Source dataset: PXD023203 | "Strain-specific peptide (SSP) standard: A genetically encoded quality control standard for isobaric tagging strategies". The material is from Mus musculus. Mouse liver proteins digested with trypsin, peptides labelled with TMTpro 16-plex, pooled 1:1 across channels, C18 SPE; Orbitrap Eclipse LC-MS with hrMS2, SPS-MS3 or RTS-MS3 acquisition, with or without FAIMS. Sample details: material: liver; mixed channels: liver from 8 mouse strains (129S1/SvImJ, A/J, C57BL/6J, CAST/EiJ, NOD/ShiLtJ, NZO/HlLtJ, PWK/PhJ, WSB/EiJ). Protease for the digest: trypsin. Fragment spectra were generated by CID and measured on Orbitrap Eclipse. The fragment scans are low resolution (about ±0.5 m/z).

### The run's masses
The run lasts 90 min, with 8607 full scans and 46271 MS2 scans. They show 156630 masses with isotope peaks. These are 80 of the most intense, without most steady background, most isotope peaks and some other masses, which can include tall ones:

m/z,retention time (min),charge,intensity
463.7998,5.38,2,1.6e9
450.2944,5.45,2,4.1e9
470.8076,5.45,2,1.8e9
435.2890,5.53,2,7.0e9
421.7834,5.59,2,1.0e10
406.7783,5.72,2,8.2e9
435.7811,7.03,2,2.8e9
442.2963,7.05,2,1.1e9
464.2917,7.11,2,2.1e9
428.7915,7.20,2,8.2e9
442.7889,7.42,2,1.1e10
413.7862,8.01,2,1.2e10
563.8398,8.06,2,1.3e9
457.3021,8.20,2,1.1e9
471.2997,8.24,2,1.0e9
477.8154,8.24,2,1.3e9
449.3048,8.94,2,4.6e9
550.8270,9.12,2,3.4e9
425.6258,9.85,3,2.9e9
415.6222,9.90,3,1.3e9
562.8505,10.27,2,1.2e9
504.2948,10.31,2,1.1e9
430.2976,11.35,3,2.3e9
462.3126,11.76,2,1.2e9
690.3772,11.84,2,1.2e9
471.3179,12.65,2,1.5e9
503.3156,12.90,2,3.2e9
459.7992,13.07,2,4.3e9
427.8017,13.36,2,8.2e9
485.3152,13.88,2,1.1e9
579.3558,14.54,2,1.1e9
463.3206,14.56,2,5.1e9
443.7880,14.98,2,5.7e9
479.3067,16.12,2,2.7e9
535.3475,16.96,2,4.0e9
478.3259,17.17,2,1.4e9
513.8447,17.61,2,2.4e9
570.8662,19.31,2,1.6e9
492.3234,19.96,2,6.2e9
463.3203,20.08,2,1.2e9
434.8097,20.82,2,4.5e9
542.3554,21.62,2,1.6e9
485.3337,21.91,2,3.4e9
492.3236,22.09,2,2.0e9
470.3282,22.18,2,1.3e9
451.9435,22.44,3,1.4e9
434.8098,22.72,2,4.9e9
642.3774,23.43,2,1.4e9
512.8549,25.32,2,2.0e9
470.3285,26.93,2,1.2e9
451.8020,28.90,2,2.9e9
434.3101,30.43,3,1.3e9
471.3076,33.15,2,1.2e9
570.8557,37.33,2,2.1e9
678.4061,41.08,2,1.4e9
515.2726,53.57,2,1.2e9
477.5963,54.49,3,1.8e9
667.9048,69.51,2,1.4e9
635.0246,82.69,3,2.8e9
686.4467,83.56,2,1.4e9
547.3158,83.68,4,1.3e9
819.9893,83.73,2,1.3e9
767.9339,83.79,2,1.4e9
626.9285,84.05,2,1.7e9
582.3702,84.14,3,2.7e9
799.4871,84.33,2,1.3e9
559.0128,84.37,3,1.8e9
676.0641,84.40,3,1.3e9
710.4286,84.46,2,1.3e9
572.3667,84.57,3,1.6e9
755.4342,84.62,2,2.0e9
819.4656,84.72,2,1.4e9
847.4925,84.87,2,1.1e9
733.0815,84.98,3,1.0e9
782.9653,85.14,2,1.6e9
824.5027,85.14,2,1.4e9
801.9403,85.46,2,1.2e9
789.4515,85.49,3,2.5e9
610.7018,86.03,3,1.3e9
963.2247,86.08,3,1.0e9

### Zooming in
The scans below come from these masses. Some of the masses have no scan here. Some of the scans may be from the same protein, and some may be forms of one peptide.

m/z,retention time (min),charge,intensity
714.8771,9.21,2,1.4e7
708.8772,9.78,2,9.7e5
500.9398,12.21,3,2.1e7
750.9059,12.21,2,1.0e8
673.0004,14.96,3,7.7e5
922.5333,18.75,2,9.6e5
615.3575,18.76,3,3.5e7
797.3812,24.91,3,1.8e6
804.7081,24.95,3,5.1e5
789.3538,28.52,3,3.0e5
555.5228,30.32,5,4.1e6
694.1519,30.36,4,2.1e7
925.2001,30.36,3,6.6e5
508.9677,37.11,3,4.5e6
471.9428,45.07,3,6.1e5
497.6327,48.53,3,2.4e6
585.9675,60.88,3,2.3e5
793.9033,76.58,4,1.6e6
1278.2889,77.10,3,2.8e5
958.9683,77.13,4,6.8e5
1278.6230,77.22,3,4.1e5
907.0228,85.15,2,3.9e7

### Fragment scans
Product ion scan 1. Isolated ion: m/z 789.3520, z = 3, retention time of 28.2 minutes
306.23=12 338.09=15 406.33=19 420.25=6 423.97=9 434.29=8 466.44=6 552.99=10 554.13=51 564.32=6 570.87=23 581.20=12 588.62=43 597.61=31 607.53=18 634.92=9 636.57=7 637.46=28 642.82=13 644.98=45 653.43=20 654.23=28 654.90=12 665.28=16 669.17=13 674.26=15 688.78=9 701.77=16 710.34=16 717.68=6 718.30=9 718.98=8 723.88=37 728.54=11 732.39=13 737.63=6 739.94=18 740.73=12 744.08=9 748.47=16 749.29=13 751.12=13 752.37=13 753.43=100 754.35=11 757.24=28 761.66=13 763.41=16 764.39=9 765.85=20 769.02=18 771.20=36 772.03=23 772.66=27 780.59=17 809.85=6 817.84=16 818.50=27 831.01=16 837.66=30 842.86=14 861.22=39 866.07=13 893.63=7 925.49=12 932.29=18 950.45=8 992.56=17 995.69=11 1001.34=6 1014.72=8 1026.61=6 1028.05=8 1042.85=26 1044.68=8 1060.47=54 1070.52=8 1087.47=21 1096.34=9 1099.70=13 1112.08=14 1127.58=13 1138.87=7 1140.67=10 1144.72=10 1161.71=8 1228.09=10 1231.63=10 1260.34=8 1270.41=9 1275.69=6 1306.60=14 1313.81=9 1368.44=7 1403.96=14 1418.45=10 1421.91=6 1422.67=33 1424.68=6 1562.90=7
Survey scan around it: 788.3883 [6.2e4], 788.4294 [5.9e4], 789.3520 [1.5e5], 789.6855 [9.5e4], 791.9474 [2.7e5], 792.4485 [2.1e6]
Top candidate: (tmtpro)-EAEETQNSLQAEC(triox)DQYR
Confidence: 0.40
Alternatives: none
Matched peaks: 338.09 is y2; 406.33 is a1; 434.29 is b1; 466.44 is y3; 564.32 is y4-17; 581.20 is y4; 588.62 is b8-18^2+; 597.61 is b8^2+; 644.98 is b9-18^2+; 717.68 is b10^2+; 732.39 is y5; 753.43 is b11^2+; 763.41 is b4; 764.39 is b4 iso1; 817.84 is b12^2+; 861.22 is y6; 893.63 is b13^2+; 932.29 is y7; 992.56 is b6; 1060.47 is y8; 1260.34 is y10; 1306.60 is b9

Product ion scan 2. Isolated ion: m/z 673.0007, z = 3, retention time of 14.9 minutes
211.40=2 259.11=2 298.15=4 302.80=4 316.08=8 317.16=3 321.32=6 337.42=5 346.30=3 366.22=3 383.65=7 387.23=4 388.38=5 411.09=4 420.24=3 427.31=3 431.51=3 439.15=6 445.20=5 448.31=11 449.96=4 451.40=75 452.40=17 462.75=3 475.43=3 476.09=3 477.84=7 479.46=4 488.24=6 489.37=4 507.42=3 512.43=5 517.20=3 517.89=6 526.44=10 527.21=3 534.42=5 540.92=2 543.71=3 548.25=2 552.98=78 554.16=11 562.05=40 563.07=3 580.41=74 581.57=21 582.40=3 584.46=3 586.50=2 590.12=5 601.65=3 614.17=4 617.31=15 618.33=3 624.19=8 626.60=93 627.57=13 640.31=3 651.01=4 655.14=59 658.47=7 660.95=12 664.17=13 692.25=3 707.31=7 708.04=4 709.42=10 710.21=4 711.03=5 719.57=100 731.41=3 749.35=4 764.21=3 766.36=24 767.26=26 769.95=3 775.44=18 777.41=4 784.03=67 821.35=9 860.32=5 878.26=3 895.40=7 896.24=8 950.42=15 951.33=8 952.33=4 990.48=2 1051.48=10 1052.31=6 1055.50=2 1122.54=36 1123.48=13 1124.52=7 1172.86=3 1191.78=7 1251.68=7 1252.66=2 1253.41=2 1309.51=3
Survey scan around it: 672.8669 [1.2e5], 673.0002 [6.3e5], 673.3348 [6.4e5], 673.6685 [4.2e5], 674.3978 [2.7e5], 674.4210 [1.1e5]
Top candidate: (tmtpro)-DSAENETAEGEEK(tmtpro)
Confidence: 0.99
Alternatives: none
Matched peaks: 420.24 is b1; 448.31 is y5^2+; 451.40 is y1; 452.40 is y1 iso1; 507.42 is b2; 526.44 is b7^2+; 534.42 is y7^2+; 552.98 is b8-18^2+; 562.05 is b8^2+; 580.41 is y2; 581.57 is y2 iso1; 617.31 is b9-18^2+; 626.60 is b9^2+; 655.14 is b10^2+; 707.31 is b4; 709.42 is y3; 719.57 is b11^2+; 766.36 is y4; 784.03 is b12^2+; 821.35 is b5; 895.40 is y5; 950.42 is b6; 951.33 is b6 iso1; 1051.48 is b7; 1052.31 is b7 iso1; 1122.54 is b8; 1123.48 is b8 iso1; 1251.68 is b9; 1252.66 is b9 iso1

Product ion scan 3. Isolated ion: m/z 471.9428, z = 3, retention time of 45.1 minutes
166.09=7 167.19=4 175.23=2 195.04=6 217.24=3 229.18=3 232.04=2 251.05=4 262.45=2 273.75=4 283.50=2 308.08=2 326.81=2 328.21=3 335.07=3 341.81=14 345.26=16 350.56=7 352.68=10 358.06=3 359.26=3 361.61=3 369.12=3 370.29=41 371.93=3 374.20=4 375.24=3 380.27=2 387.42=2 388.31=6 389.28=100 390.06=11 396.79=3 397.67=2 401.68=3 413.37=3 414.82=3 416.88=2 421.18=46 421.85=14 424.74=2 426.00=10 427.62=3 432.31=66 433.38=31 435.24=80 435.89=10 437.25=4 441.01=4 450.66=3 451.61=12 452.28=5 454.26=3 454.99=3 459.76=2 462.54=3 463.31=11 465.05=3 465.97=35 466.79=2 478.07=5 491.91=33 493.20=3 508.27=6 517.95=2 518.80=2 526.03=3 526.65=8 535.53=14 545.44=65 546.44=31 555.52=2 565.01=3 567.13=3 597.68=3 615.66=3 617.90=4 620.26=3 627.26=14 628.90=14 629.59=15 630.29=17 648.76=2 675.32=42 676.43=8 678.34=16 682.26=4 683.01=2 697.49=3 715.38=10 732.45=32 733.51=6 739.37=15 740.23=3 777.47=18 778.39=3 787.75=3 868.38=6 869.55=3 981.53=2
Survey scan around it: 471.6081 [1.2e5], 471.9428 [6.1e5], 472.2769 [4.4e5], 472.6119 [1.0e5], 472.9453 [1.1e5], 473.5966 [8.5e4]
Top candidate: (tmtpro)-QLEGHLSLGR
Confidence: 0.99
Alternatives: none
Matched peaks: 175.23 is y1; 341.81 is y6^2+; 345.26 is y3; 370.29 is y7^2+; 432.31 is y4; 435.24 is b5^2+ or y8^2+; 465.97 is parent-18^3+; 535.53 is b7^2+; 545.44 is y5; 675.32 is b3; 676.43 is b3 iso1; 715.38 is b4-17; 732.45 is b4; 733.51 is b4 iso1; 739.37 is y7; 740.23 is y7 iso1; 981.53 is y9

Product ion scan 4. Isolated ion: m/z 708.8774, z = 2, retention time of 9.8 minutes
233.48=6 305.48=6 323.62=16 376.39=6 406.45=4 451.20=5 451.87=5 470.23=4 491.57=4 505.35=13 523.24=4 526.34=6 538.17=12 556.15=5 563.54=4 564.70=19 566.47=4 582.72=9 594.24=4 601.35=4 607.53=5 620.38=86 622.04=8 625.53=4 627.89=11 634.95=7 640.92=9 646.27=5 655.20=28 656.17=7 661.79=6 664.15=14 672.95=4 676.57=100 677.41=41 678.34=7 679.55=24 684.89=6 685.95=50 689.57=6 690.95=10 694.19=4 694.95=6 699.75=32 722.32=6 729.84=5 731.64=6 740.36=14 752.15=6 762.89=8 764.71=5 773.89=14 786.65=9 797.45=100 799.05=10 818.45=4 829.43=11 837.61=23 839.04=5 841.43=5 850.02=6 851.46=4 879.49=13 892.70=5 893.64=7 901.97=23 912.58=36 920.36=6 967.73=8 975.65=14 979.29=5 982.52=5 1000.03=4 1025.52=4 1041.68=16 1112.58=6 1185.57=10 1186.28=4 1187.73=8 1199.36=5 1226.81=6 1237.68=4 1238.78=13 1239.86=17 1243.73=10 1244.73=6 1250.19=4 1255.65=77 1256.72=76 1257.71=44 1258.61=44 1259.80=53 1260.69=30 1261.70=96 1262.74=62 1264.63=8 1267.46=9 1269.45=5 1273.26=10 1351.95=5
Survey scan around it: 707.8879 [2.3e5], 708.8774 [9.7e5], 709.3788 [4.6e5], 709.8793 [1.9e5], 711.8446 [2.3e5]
Top candidate: (tmtpro)-AEDGS(fo)SSK(tmtpro)
Confidence: 0.80
Alternatives: (tmtpro)-AEDGSS(fo)SK(tmtpro) (0.10)
Localization is not certain.
Matched peaks under the best match: 376.39 is b1; 505.35 is b2; 607.53 is y3-18; 620.38 is b3; 625.53 is y3; 699.75 is parent-18^2+; 740.36 is y4; 797.45 is y5; 851.46 is a6; 879.49 is b6; 912.58 is y6; 1041.68 is y7

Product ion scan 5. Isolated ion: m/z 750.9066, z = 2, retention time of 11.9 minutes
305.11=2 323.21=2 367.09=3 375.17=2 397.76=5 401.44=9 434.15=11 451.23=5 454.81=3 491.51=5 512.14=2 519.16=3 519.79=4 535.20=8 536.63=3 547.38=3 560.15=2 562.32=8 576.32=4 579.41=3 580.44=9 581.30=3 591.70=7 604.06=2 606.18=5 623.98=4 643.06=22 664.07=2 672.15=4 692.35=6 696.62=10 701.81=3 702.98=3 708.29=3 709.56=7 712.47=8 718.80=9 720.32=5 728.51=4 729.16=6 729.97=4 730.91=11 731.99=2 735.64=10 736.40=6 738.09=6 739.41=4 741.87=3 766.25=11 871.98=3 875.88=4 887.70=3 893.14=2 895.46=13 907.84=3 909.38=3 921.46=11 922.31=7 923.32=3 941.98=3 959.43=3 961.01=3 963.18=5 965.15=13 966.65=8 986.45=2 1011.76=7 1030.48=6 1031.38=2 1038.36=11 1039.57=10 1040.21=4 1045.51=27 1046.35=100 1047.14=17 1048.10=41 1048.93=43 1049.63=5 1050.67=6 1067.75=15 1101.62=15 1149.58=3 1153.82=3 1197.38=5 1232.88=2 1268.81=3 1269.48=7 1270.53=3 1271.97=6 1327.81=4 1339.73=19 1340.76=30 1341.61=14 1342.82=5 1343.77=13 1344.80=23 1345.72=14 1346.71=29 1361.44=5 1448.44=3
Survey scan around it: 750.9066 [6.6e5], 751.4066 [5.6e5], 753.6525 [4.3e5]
Compared with scan 2, the neutral mass is about 516.18 Da lighter. Recurring here: scan 2's y1, y2, y3, y4 and y5. Shifted by that mass: that scan's b6 to 434.15 (b1 here), b7 to 535.20 (b2 here).
Top candidate: (tmtpro)-ETAEGEEK(tmtpro)
Confidence: 0.90
Alternatives: none
Matched peaks: 434.15 is b1; 451.23 is y1; 535.20 is b2; 562.32 is y2-18; 580.44 is y2; 581.30 is y2 iso1; 692.35 is y3-17; 709.56 is y3; 766.25 is y4; 895.46 is y5; 921.46 is b6; 922.31 is b6 iso1; 966.65 is y6; 1049.63 is y7-18; 1067.75 is y7

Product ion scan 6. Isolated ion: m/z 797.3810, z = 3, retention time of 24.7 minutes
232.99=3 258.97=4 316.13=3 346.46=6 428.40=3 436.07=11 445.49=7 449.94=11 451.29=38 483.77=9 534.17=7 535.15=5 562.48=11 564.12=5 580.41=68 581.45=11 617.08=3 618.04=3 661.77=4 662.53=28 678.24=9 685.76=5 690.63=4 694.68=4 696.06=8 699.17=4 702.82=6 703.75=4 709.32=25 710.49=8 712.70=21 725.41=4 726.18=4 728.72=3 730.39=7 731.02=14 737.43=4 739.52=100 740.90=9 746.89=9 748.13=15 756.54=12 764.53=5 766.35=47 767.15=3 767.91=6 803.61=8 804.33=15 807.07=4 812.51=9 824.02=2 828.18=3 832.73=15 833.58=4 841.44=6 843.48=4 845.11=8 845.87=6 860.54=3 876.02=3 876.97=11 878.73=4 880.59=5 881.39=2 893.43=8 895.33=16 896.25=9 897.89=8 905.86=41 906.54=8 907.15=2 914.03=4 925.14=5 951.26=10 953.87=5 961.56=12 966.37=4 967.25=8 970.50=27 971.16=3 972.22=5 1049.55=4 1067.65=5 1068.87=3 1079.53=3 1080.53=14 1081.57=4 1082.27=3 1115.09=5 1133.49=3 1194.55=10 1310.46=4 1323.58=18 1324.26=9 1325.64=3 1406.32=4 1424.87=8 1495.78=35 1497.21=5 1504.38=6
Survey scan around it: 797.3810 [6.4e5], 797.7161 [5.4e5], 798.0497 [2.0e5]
Relative to scan 2, this peptide measures about 373.14 Da heavier. The peaks in common include scan 2's y1, y2, y3, y4 and y5. Moved by the same mass, divided by the ion's charge: scan 2's b4 to 1080.53 (b7 here), b5 to 1194.55 (b8 here), b6 to 1323.58 (b9 here), b7^2+ to 712.70 (b10^2+ here), b8 to 1495.78 (b11 here).
Top candidate: (tmtpro)-MQNDSAENETAEGEEK(tmtpro)
Confidence: 0.99
Alternatives: none
Matched peaks: 436.07 is b1; 451.29 is y1; 483.77 is y6^2+; 564.12 is b2; 580.41 is y2; 581.45 is y2 iso1; 662.53 is b9^2+; 678.24 is b3; 709.32 is y3; 710.49 is y3 iso1; 712.70 is b10^2+; 739.52 is b11-18^2+; 746.89 is y11-18^2+; 766.35 is y4; 841.44 is b13^2+; 895.33 is y5; 896.25 is y5 iso1; 905.86 is b14^2+; 914.03 is y14^2+; 951.26 is b6; 961.56 is b15-18^2+; 966.37 is y6; 970.50 is b15^2+; 1049.55 is y7-18; 1067.65 is y7; 1080.53 is b7; 1081.57 is b7 iso1; 1194.55 is b8; 1310.46 is y9; 1323.58 is b9; 1495.78 is b11

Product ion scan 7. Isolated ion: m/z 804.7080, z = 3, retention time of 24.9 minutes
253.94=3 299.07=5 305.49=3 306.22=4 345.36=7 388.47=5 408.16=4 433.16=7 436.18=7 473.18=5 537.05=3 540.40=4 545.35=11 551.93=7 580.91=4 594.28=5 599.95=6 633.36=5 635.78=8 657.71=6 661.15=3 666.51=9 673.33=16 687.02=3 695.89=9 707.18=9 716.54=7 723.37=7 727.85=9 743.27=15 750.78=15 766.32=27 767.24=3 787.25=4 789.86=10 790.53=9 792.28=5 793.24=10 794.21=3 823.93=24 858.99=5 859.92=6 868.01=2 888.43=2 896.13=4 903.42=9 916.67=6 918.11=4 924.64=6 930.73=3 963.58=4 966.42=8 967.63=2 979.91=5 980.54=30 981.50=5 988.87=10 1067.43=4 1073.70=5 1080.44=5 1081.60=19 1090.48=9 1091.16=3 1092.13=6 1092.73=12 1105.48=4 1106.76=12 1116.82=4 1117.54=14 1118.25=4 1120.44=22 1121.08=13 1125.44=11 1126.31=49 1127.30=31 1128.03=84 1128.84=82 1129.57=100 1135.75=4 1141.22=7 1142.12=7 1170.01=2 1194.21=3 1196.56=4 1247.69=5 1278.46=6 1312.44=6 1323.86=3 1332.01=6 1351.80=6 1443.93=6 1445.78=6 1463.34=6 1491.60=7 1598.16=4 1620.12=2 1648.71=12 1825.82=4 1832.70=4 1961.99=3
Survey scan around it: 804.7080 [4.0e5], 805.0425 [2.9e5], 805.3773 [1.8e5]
Top candidate: (tmtpro)-MQNDSAENETAEGEEK(tmtpro) plus a sodium ion in place of a proton (+21.982 Da), site not determined
Confidence: 0.40
Alternatives: none
Matched peaks: 436.18 is b1; 673.33 is b9^2+; 750.78 is b11-18^2+ or b11-17^2+; 766.32 is y4; 767.24 is y4 iso1; 793.24 is b4; 794.21 is b4 iso1; 823.93 is b12^2+; 868.01 is y13^2+; 966.42 is y6; 988.87 is y15^2+; 1067.43 is y7; 1080.44 is b7; 1832.70 is b14; 1961.99 is b15

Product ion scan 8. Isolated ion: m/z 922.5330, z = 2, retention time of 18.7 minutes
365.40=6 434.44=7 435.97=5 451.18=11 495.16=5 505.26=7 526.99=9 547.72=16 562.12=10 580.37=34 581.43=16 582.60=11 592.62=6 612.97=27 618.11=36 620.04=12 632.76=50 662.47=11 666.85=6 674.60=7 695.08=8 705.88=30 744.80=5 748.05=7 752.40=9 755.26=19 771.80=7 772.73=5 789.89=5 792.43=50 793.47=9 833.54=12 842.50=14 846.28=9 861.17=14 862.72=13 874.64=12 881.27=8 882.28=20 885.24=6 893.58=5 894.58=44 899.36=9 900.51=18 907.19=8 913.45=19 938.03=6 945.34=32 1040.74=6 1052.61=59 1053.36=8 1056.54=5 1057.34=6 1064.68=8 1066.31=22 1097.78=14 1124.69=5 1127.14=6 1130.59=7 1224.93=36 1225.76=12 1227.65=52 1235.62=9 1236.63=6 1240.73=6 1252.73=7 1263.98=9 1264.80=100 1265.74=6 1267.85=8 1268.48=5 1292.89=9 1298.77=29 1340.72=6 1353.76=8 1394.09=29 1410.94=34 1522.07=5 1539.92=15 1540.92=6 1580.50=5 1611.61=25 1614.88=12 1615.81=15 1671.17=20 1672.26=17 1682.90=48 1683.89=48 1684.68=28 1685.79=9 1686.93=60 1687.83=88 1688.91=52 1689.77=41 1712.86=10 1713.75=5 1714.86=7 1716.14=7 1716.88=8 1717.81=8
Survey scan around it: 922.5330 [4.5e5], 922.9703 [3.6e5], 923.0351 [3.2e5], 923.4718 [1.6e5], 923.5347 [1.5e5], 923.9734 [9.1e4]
Top candidate: (tmtpro)-EGEK(tmtpro)PDEK(tmtpro)
Confidence: 0.99
Alternatives: none
Matched peaks: 451.18 is y1; 526.99 is b4^2+; 580.37 is y2; 581.43 is y2 iso1; 612.97 is y5^2+; 705.88 is y7^2+; 792.43 is y4; 793.47 is y4 iso1; 913.45 is parent-18^2+; 1052.61 is b4; 1224.93 is y5; 1225.76 is y5 iso1; 1264.80 is b6; 1265.74 is b6 iso1; 1353.76 is y6; 1410.94 is y7

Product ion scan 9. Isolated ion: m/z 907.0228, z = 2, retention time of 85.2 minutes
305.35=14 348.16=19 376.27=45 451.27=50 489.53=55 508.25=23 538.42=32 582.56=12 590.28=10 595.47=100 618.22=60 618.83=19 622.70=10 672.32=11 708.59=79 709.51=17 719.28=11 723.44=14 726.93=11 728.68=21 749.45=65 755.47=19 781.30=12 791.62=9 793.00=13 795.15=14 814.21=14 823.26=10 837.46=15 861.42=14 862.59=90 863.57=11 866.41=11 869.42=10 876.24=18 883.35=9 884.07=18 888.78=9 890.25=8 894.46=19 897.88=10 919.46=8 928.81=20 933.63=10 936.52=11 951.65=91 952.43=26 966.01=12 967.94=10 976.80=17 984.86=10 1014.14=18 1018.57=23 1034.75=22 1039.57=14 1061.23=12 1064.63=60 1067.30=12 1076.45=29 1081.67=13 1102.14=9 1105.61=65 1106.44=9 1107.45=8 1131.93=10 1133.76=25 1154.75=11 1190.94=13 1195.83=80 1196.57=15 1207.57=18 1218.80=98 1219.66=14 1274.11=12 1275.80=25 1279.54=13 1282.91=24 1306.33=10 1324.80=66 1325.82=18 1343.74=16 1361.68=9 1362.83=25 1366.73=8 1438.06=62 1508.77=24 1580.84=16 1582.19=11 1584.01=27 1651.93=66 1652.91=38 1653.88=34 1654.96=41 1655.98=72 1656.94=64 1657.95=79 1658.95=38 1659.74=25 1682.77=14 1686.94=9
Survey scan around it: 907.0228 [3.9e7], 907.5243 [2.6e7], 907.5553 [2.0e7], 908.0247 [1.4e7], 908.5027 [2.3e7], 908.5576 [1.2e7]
Top candidate: (tmtpro)-AIEMLGGELGSK(tmtpro)
Confidence: 0.99
Alternatives: none
Matched peaks: 376.27 is b1; 451.27 is y1; 489.53 is b2; 538.42 is y2; 595.47 is y3; 618.22 is b3; 708.59 is y4; 709.51 is y4 iso1; 749.45 is b4; 837.46 is y5; 862.59 is b5; 863.57 is b5 iso1; 894.46 is y6; 919.46 is b6; 933.63 is y7-18; 951.65 is y7; 976.80 is b7; 1064.63 is y8; 1105.61 is b8; 1106.44 is b8 iso1; 1195.83 is y9; 1218.80 is b9; 1219.66 is b9 iso1; 1275.80 is b10; 1324.80 is y10; 1325.82 is y10 iso1; 1362.83 is b11; 1438.06 is y11

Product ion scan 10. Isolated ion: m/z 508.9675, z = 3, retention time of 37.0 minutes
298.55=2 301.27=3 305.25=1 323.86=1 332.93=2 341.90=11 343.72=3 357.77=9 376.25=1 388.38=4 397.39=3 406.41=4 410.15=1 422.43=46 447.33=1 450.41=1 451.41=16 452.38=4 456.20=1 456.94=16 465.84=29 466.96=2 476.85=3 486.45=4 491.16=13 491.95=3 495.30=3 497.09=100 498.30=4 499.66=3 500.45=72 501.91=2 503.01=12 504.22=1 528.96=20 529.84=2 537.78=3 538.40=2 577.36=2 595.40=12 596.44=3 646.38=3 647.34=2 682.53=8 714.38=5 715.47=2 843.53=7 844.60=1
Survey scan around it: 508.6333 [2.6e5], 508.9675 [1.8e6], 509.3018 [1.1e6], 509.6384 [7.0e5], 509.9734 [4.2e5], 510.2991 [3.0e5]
Top candidate: (tmtpro)-AAGPLESSGK(tmtpro)
Confidence: 0.99
Alternatives: none
Matched peaks: 341.90 is y4^2+; 357.77 is b5^2+; 406.41 is y5^2+; 422.43 is b6^2+; 451.41 is y1; 452.38 is y1 iso1; 456.94 is b7-18^2+; 465.84 is b7^2+; 500.45 is b8-18^2+; 528.96 is b9-18^2+; 537.78 is b9^2+; 577.36 is y3-18; 595.40 is y3; 596.44 is y3 iso1; 682.53 is y4; 714.38 is b5; 715.47 is b5 iso1; 843.53 is b6; 844.60 is b6 iso1

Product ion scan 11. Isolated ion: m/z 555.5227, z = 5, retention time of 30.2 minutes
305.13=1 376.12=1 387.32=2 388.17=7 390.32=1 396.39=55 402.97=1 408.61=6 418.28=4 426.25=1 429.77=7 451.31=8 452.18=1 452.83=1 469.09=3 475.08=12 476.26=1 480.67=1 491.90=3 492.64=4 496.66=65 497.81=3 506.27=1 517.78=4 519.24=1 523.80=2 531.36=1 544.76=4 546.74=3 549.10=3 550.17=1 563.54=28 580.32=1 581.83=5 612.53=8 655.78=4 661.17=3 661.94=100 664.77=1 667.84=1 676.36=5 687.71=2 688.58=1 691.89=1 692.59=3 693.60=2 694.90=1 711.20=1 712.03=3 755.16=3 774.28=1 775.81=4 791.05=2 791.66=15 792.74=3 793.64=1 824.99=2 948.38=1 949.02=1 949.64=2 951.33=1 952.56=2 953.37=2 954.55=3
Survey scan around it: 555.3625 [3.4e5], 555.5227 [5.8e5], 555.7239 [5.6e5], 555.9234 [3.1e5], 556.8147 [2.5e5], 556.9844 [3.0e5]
Top candidate: (tmtpro)-ESGDK(tmtpro)PEAQK(tmtpro)PNEK(tmtpro)
Confidence: 0.99
Alternatives: none
Matched peaks: 396.39 is y4^2+; 451.31 is y1; 452.18 is y1 iso1; 475.08 is y7^3+; 563.54 is b5^2+; 661.94 is b10^3+; 791.66 is y4; 792.74 is y4 iso1

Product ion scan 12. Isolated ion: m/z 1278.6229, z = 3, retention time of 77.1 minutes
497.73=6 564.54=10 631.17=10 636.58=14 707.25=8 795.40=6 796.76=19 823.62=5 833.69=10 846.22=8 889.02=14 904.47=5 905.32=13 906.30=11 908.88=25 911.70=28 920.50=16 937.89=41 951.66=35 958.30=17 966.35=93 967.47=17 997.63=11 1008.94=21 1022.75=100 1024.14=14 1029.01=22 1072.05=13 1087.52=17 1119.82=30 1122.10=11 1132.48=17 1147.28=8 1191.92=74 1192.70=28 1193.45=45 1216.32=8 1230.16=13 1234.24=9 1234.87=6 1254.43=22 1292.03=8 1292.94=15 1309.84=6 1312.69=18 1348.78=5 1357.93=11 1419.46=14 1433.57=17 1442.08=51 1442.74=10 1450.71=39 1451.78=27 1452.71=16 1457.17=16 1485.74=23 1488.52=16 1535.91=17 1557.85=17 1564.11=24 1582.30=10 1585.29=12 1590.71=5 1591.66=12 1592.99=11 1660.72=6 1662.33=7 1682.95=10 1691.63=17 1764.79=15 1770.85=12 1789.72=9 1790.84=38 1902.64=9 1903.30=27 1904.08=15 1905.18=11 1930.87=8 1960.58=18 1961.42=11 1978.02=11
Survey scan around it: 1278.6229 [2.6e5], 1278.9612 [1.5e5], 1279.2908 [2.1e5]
Top candidate: (tmtpro)-EETGTEPADSEPLELGGPGAGPEQEEQSAGQK(tmtpro) as its M+1 isotope
Confidence: 0.90
Alternatives: none
Matched peaks: 636.58 is y3; 796.76 is y12^2+; 937.89 is y16^2+; 951.66 is b6; 966.35 is y17^2+; 1022.75 is y18^2+; 1087.52 is y19^2+; 1119.82 is b8; 1191.92 is y21^2+; 1234.87 is b9; 1254.43 is b23-18^2+; 1348.78 is y24-18^2+; 1357.93 is y24^2+; 1442.08 is y26^2+; 1450.71 is b11; 1451.78 is b11 iso1; 1564.11 is b28^2+; 1585.29 is y29^2+; 1590.71 is b29-18^2+; 1682.95 is b31-18^2+; 1903.30 is b15

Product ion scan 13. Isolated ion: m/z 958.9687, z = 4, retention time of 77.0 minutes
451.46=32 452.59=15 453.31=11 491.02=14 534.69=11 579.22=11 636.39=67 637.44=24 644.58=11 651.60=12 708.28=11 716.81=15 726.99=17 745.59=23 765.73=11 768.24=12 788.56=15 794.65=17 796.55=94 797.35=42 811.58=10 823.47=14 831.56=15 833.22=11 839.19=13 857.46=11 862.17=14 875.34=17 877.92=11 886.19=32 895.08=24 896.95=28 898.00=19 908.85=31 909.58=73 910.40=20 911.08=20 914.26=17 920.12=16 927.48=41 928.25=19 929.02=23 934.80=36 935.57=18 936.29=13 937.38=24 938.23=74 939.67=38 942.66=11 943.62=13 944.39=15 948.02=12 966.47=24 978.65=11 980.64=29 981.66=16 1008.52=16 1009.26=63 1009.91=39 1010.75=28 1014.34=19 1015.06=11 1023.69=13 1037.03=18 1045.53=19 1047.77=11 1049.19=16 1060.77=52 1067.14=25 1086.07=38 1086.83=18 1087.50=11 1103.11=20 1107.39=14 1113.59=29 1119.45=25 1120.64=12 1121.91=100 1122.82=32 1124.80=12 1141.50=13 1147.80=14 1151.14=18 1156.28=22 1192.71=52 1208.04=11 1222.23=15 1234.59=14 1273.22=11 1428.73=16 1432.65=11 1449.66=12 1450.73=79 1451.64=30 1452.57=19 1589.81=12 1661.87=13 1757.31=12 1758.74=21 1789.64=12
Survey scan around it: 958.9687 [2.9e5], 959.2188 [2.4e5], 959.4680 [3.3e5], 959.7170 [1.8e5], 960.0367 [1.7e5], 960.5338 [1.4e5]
Top candidate: (tmtpro)-EETGTEPADSEPLELGGPGAGPEQEEQSAGQK(tmtpro)
Confidence: 0.90
Alternatives: none
Matched peaks: 451.46 is y1; 636.39 is y3 or a3; 794.65 is y5; 796.55 is y12^2+; 937.38 is y16^2+; 980.64 is b16^2+; 1009.26 is b17^2+; 1086.07 is b19^2+; 1119.45 is b8; 1120.64 is b8 iso1; 1121.91 is b20^2+; 1234.59 is b9; 1450.73 is b11; 1451.64 is b11 iso1

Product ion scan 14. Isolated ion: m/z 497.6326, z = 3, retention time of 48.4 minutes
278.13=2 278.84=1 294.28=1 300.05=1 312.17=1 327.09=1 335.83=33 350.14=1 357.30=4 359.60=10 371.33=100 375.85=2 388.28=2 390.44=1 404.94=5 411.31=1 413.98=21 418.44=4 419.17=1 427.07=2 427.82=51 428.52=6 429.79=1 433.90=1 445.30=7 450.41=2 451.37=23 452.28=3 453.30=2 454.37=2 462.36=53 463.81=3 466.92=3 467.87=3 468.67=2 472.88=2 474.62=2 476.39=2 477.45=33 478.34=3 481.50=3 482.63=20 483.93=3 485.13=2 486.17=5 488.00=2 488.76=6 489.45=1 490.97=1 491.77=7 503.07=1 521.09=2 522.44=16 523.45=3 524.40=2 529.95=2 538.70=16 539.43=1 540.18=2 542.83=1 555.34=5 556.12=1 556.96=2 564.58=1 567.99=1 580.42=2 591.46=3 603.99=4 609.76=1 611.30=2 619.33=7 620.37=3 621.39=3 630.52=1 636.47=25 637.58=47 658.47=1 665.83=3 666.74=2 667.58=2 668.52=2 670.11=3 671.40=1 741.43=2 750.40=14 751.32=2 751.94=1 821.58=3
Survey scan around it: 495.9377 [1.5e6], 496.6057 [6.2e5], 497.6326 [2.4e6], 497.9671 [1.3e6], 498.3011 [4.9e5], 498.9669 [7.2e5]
Top candidate: (tmtpro)-LHDALS(fo)AK(tmtpro)
Confidence: 0.90
Alternatives: none
Matched peaks: 335.83 is b3^2+; 371.33 is b4^2+; 418.44 is b1; 427.82 is b5^2+; 451.37 is y1; 452.28 is y1 iso1; 522.44 is y2; 523.45 is y2 iso1; 555.34 is b2; 637.58 is y3; 741.43 is b4; 750.40 is y4; 751.32 is y4 iso1; 821.58 is y5

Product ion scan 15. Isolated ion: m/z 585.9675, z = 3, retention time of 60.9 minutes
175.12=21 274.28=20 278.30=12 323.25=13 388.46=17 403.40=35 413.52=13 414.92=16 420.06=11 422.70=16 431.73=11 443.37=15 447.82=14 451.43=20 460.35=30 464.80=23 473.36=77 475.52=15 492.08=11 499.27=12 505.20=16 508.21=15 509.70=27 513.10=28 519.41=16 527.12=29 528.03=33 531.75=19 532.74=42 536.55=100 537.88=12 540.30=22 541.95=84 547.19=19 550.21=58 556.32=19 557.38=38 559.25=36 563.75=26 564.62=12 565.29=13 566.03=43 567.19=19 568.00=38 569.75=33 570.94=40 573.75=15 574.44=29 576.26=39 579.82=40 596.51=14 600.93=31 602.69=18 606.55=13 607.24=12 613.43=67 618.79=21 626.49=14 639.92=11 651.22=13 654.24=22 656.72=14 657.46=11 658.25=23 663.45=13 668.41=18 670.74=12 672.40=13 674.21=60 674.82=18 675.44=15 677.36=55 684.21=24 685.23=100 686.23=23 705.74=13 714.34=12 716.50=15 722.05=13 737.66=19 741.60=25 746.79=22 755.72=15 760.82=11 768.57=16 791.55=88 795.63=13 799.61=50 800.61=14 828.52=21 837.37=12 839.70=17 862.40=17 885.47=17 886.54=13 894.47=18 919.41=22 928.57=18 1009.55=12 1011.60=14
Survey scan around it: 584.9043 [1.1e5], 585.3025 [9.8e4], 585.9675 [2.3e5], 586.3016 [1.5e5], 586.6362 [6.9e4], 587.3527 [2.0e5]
Top candidate: (tmtpro)-PAPDWGSQGPFHR
Confidence: 0.99
Alternatives: none
Matched peaks: 175.12 is y1; 414.92 is y7^2+; 443.37 is y8^2+; 464.80 is b6^2+; 473.36 is b2; 536.55 is y9^2+; 556.32 is y4; 600.93 is b9^2+; 613.43 is y5; 685.23 is b4; 686.23 is b4 iso1; 791.55 is b12^2+; 828.52 is y7; 885.47 is y8; 928.57 is b6

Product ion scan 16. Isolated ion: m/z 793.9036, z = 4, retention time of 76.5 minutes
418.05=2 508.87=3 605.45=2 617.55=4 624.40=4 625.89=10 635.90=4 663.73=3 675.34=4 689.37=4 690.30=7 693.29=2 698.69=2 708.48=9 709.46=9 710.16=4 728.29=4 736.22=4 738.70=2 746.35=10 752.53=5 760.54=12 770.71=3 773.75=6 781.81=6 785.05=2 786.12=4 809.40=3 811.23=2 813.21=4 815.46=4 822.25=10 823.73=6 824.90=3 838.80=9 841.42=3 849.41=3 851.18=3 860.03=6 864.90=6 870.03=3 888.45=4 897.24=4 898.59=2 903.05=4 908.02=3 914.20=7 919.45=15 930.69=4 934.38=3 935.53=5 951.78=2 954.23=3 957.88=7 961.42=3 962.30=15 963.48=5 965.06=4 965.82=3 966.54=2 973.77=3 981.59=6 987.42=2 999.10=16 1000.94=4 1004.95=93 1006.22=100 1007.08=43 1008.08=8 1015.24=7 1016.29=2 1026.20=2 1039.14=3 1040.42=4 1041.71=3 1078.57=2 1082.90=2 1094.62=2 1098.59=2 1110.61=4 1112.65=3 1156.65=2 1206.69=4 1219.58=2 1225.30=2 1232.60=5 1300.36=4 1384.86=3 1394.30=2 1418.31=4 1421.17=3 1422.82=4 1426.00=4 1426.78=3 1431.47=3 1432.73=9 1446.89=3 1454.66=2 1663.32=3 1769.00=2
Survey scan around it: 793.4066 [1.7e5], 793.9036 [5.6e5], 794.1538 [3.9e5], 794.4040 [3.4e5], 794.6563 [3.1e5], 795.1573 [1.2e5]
Top candidate: (tmtpro)-LYQPEYQEVSTEEQREEISGK(tmtpro), carrying a sodium ion in place of a proton (+21.982 Da) at an undetermined site
Confidence: 0.40
Alternatives: none
Matched peaks: 625.89 is y8^2+; 708.48 is y4; 746.35 is y10-18^2+ or y10-17^2+; 822.25 is y18^3+; 898.59 is y13^2+; 919.45 is y20^3+; 962.30 is b13^2+; 966.54 is y6

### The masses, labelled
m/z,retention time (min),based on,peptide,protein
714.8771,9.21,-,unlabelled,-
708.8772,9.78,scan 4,(tmtpro)-AEDGS(fo)SSK(tmtpro) (site uncertain),Rrbp1
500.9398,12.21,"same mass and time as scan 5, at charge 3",(tmtpro)-ETAEGEEK(tmtpro),Cald1
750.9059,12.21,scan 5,(tmtpro)-ETAEGEEK(tmtpro),Cald1
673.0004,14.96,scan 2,(tmtpro)-DSAENETAEGEEK(tmtpro),Cald1
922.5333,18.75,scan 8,(tmtpro)-EGEK(tmtpro)PDEK(tmtpro),Hyou1
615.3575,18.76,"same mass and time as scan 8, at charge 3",(tmtpro)-EGEK(tmtpro)PDEK(tmtpro),Hyou1
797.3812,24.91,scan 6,(tmtpro)-MQNDSAENETAEGEEK(tmtpro),Cald1
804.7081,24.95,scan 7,(tmtpro)-MQNDSAENETAEGEEK(tmtpro) + a sodium ion in place of a proton (+21.982 Da) (site open) (only a guess),"Cald1, if the peptide is right"
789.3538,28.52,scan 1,(tmtpro)-EAEETQNSLQAEC(triox)DQYR (only a guess),"Rrbp1, if the peptide is right"
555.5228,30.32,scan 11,(tmtpro)-ESGDK(tmtpro)PEAQK(tmtpro)PNEK(tmtpro),Hyou1
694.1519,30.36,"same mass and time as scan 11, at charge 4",(tmtpro)-ESGDK(tmtpro)PEAQK(tmtpro)PNEK(tmtpro),Hyou1
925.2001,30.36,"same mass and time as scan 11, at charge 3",(tmtpro)-ESGDK(tmtpro)PEAQK(tmtpro)PNEK(tmtpro),Hyou1
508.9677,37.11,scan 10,(tmtpro)-AAGPLESSGK(tmtpro),Rrbp1
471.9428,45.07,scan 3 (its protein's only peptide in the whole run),(tmtpro)-QLEGHLSLGR,Pex11b (rests on one peptide)
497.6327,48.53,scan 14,(tmtpro)-LHDALS(fo)AK(tmtpro),Fh
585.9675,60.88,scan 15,(tmtpro)-PAPDWGSQGPFHR,Hax1
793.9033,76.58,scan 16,(tmtpro)-LYQPEYQEVSTEEQREEISGK(tmtpro) with a sodium ion in place of a proton (+21.982 Da) (unlocalised) (only a guess),"Hyou1, if the peptide is right"
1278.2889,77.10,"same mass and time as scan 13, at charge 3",(tmtpro)-EETGTEPADSEPLELGGPGAGPEQEEQSAGQK(tmtpro),Hyou1
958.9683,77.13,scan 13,(tmtpro)-EETGTEPADSEPLELGGPGAGPEQEEQSAGQK(tmtpro),Hyou1
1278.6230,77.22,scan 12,(tmtpro)-EETGTEPADSEPLELGGPGAGPEQEEQSAGQK(tmtpro) as its M+1 isotope,Hyou1
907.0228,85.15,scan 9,(tmtpro)-AIEMLGGELGSK(tmtpro),Fh

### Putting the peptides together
- Scans 2, 5 and 6: 3 peptides of Caldesmon 1 (Cald1, E9QA16). These scans cover residues 137-152 of its 536 residues. Scan 7 may belong here too.
- Scans 4 and 10: 2 peptides of Ribosome-binding protein 1 (Rrbp1, Q99PL5). These scans cover residues 1529-1538 and 1593-1600 of its 1605 residues. Scan 1 may belong here too.
- Scans 8, 11, 12 and 13: 3 peptides of Hypoxia up-regulated protein 1 (Hyou1, Q9JKR6). These scans cover residues 648-669 and 960-991 of its 999 residues. Scan 16 may belong here too.
- Scans 9 and 14: 2 peptides of Fumarate hydratase, mitochondrial (Fh, P97807). These scans cover residues 158-169 and 211-218 of its 507 residues.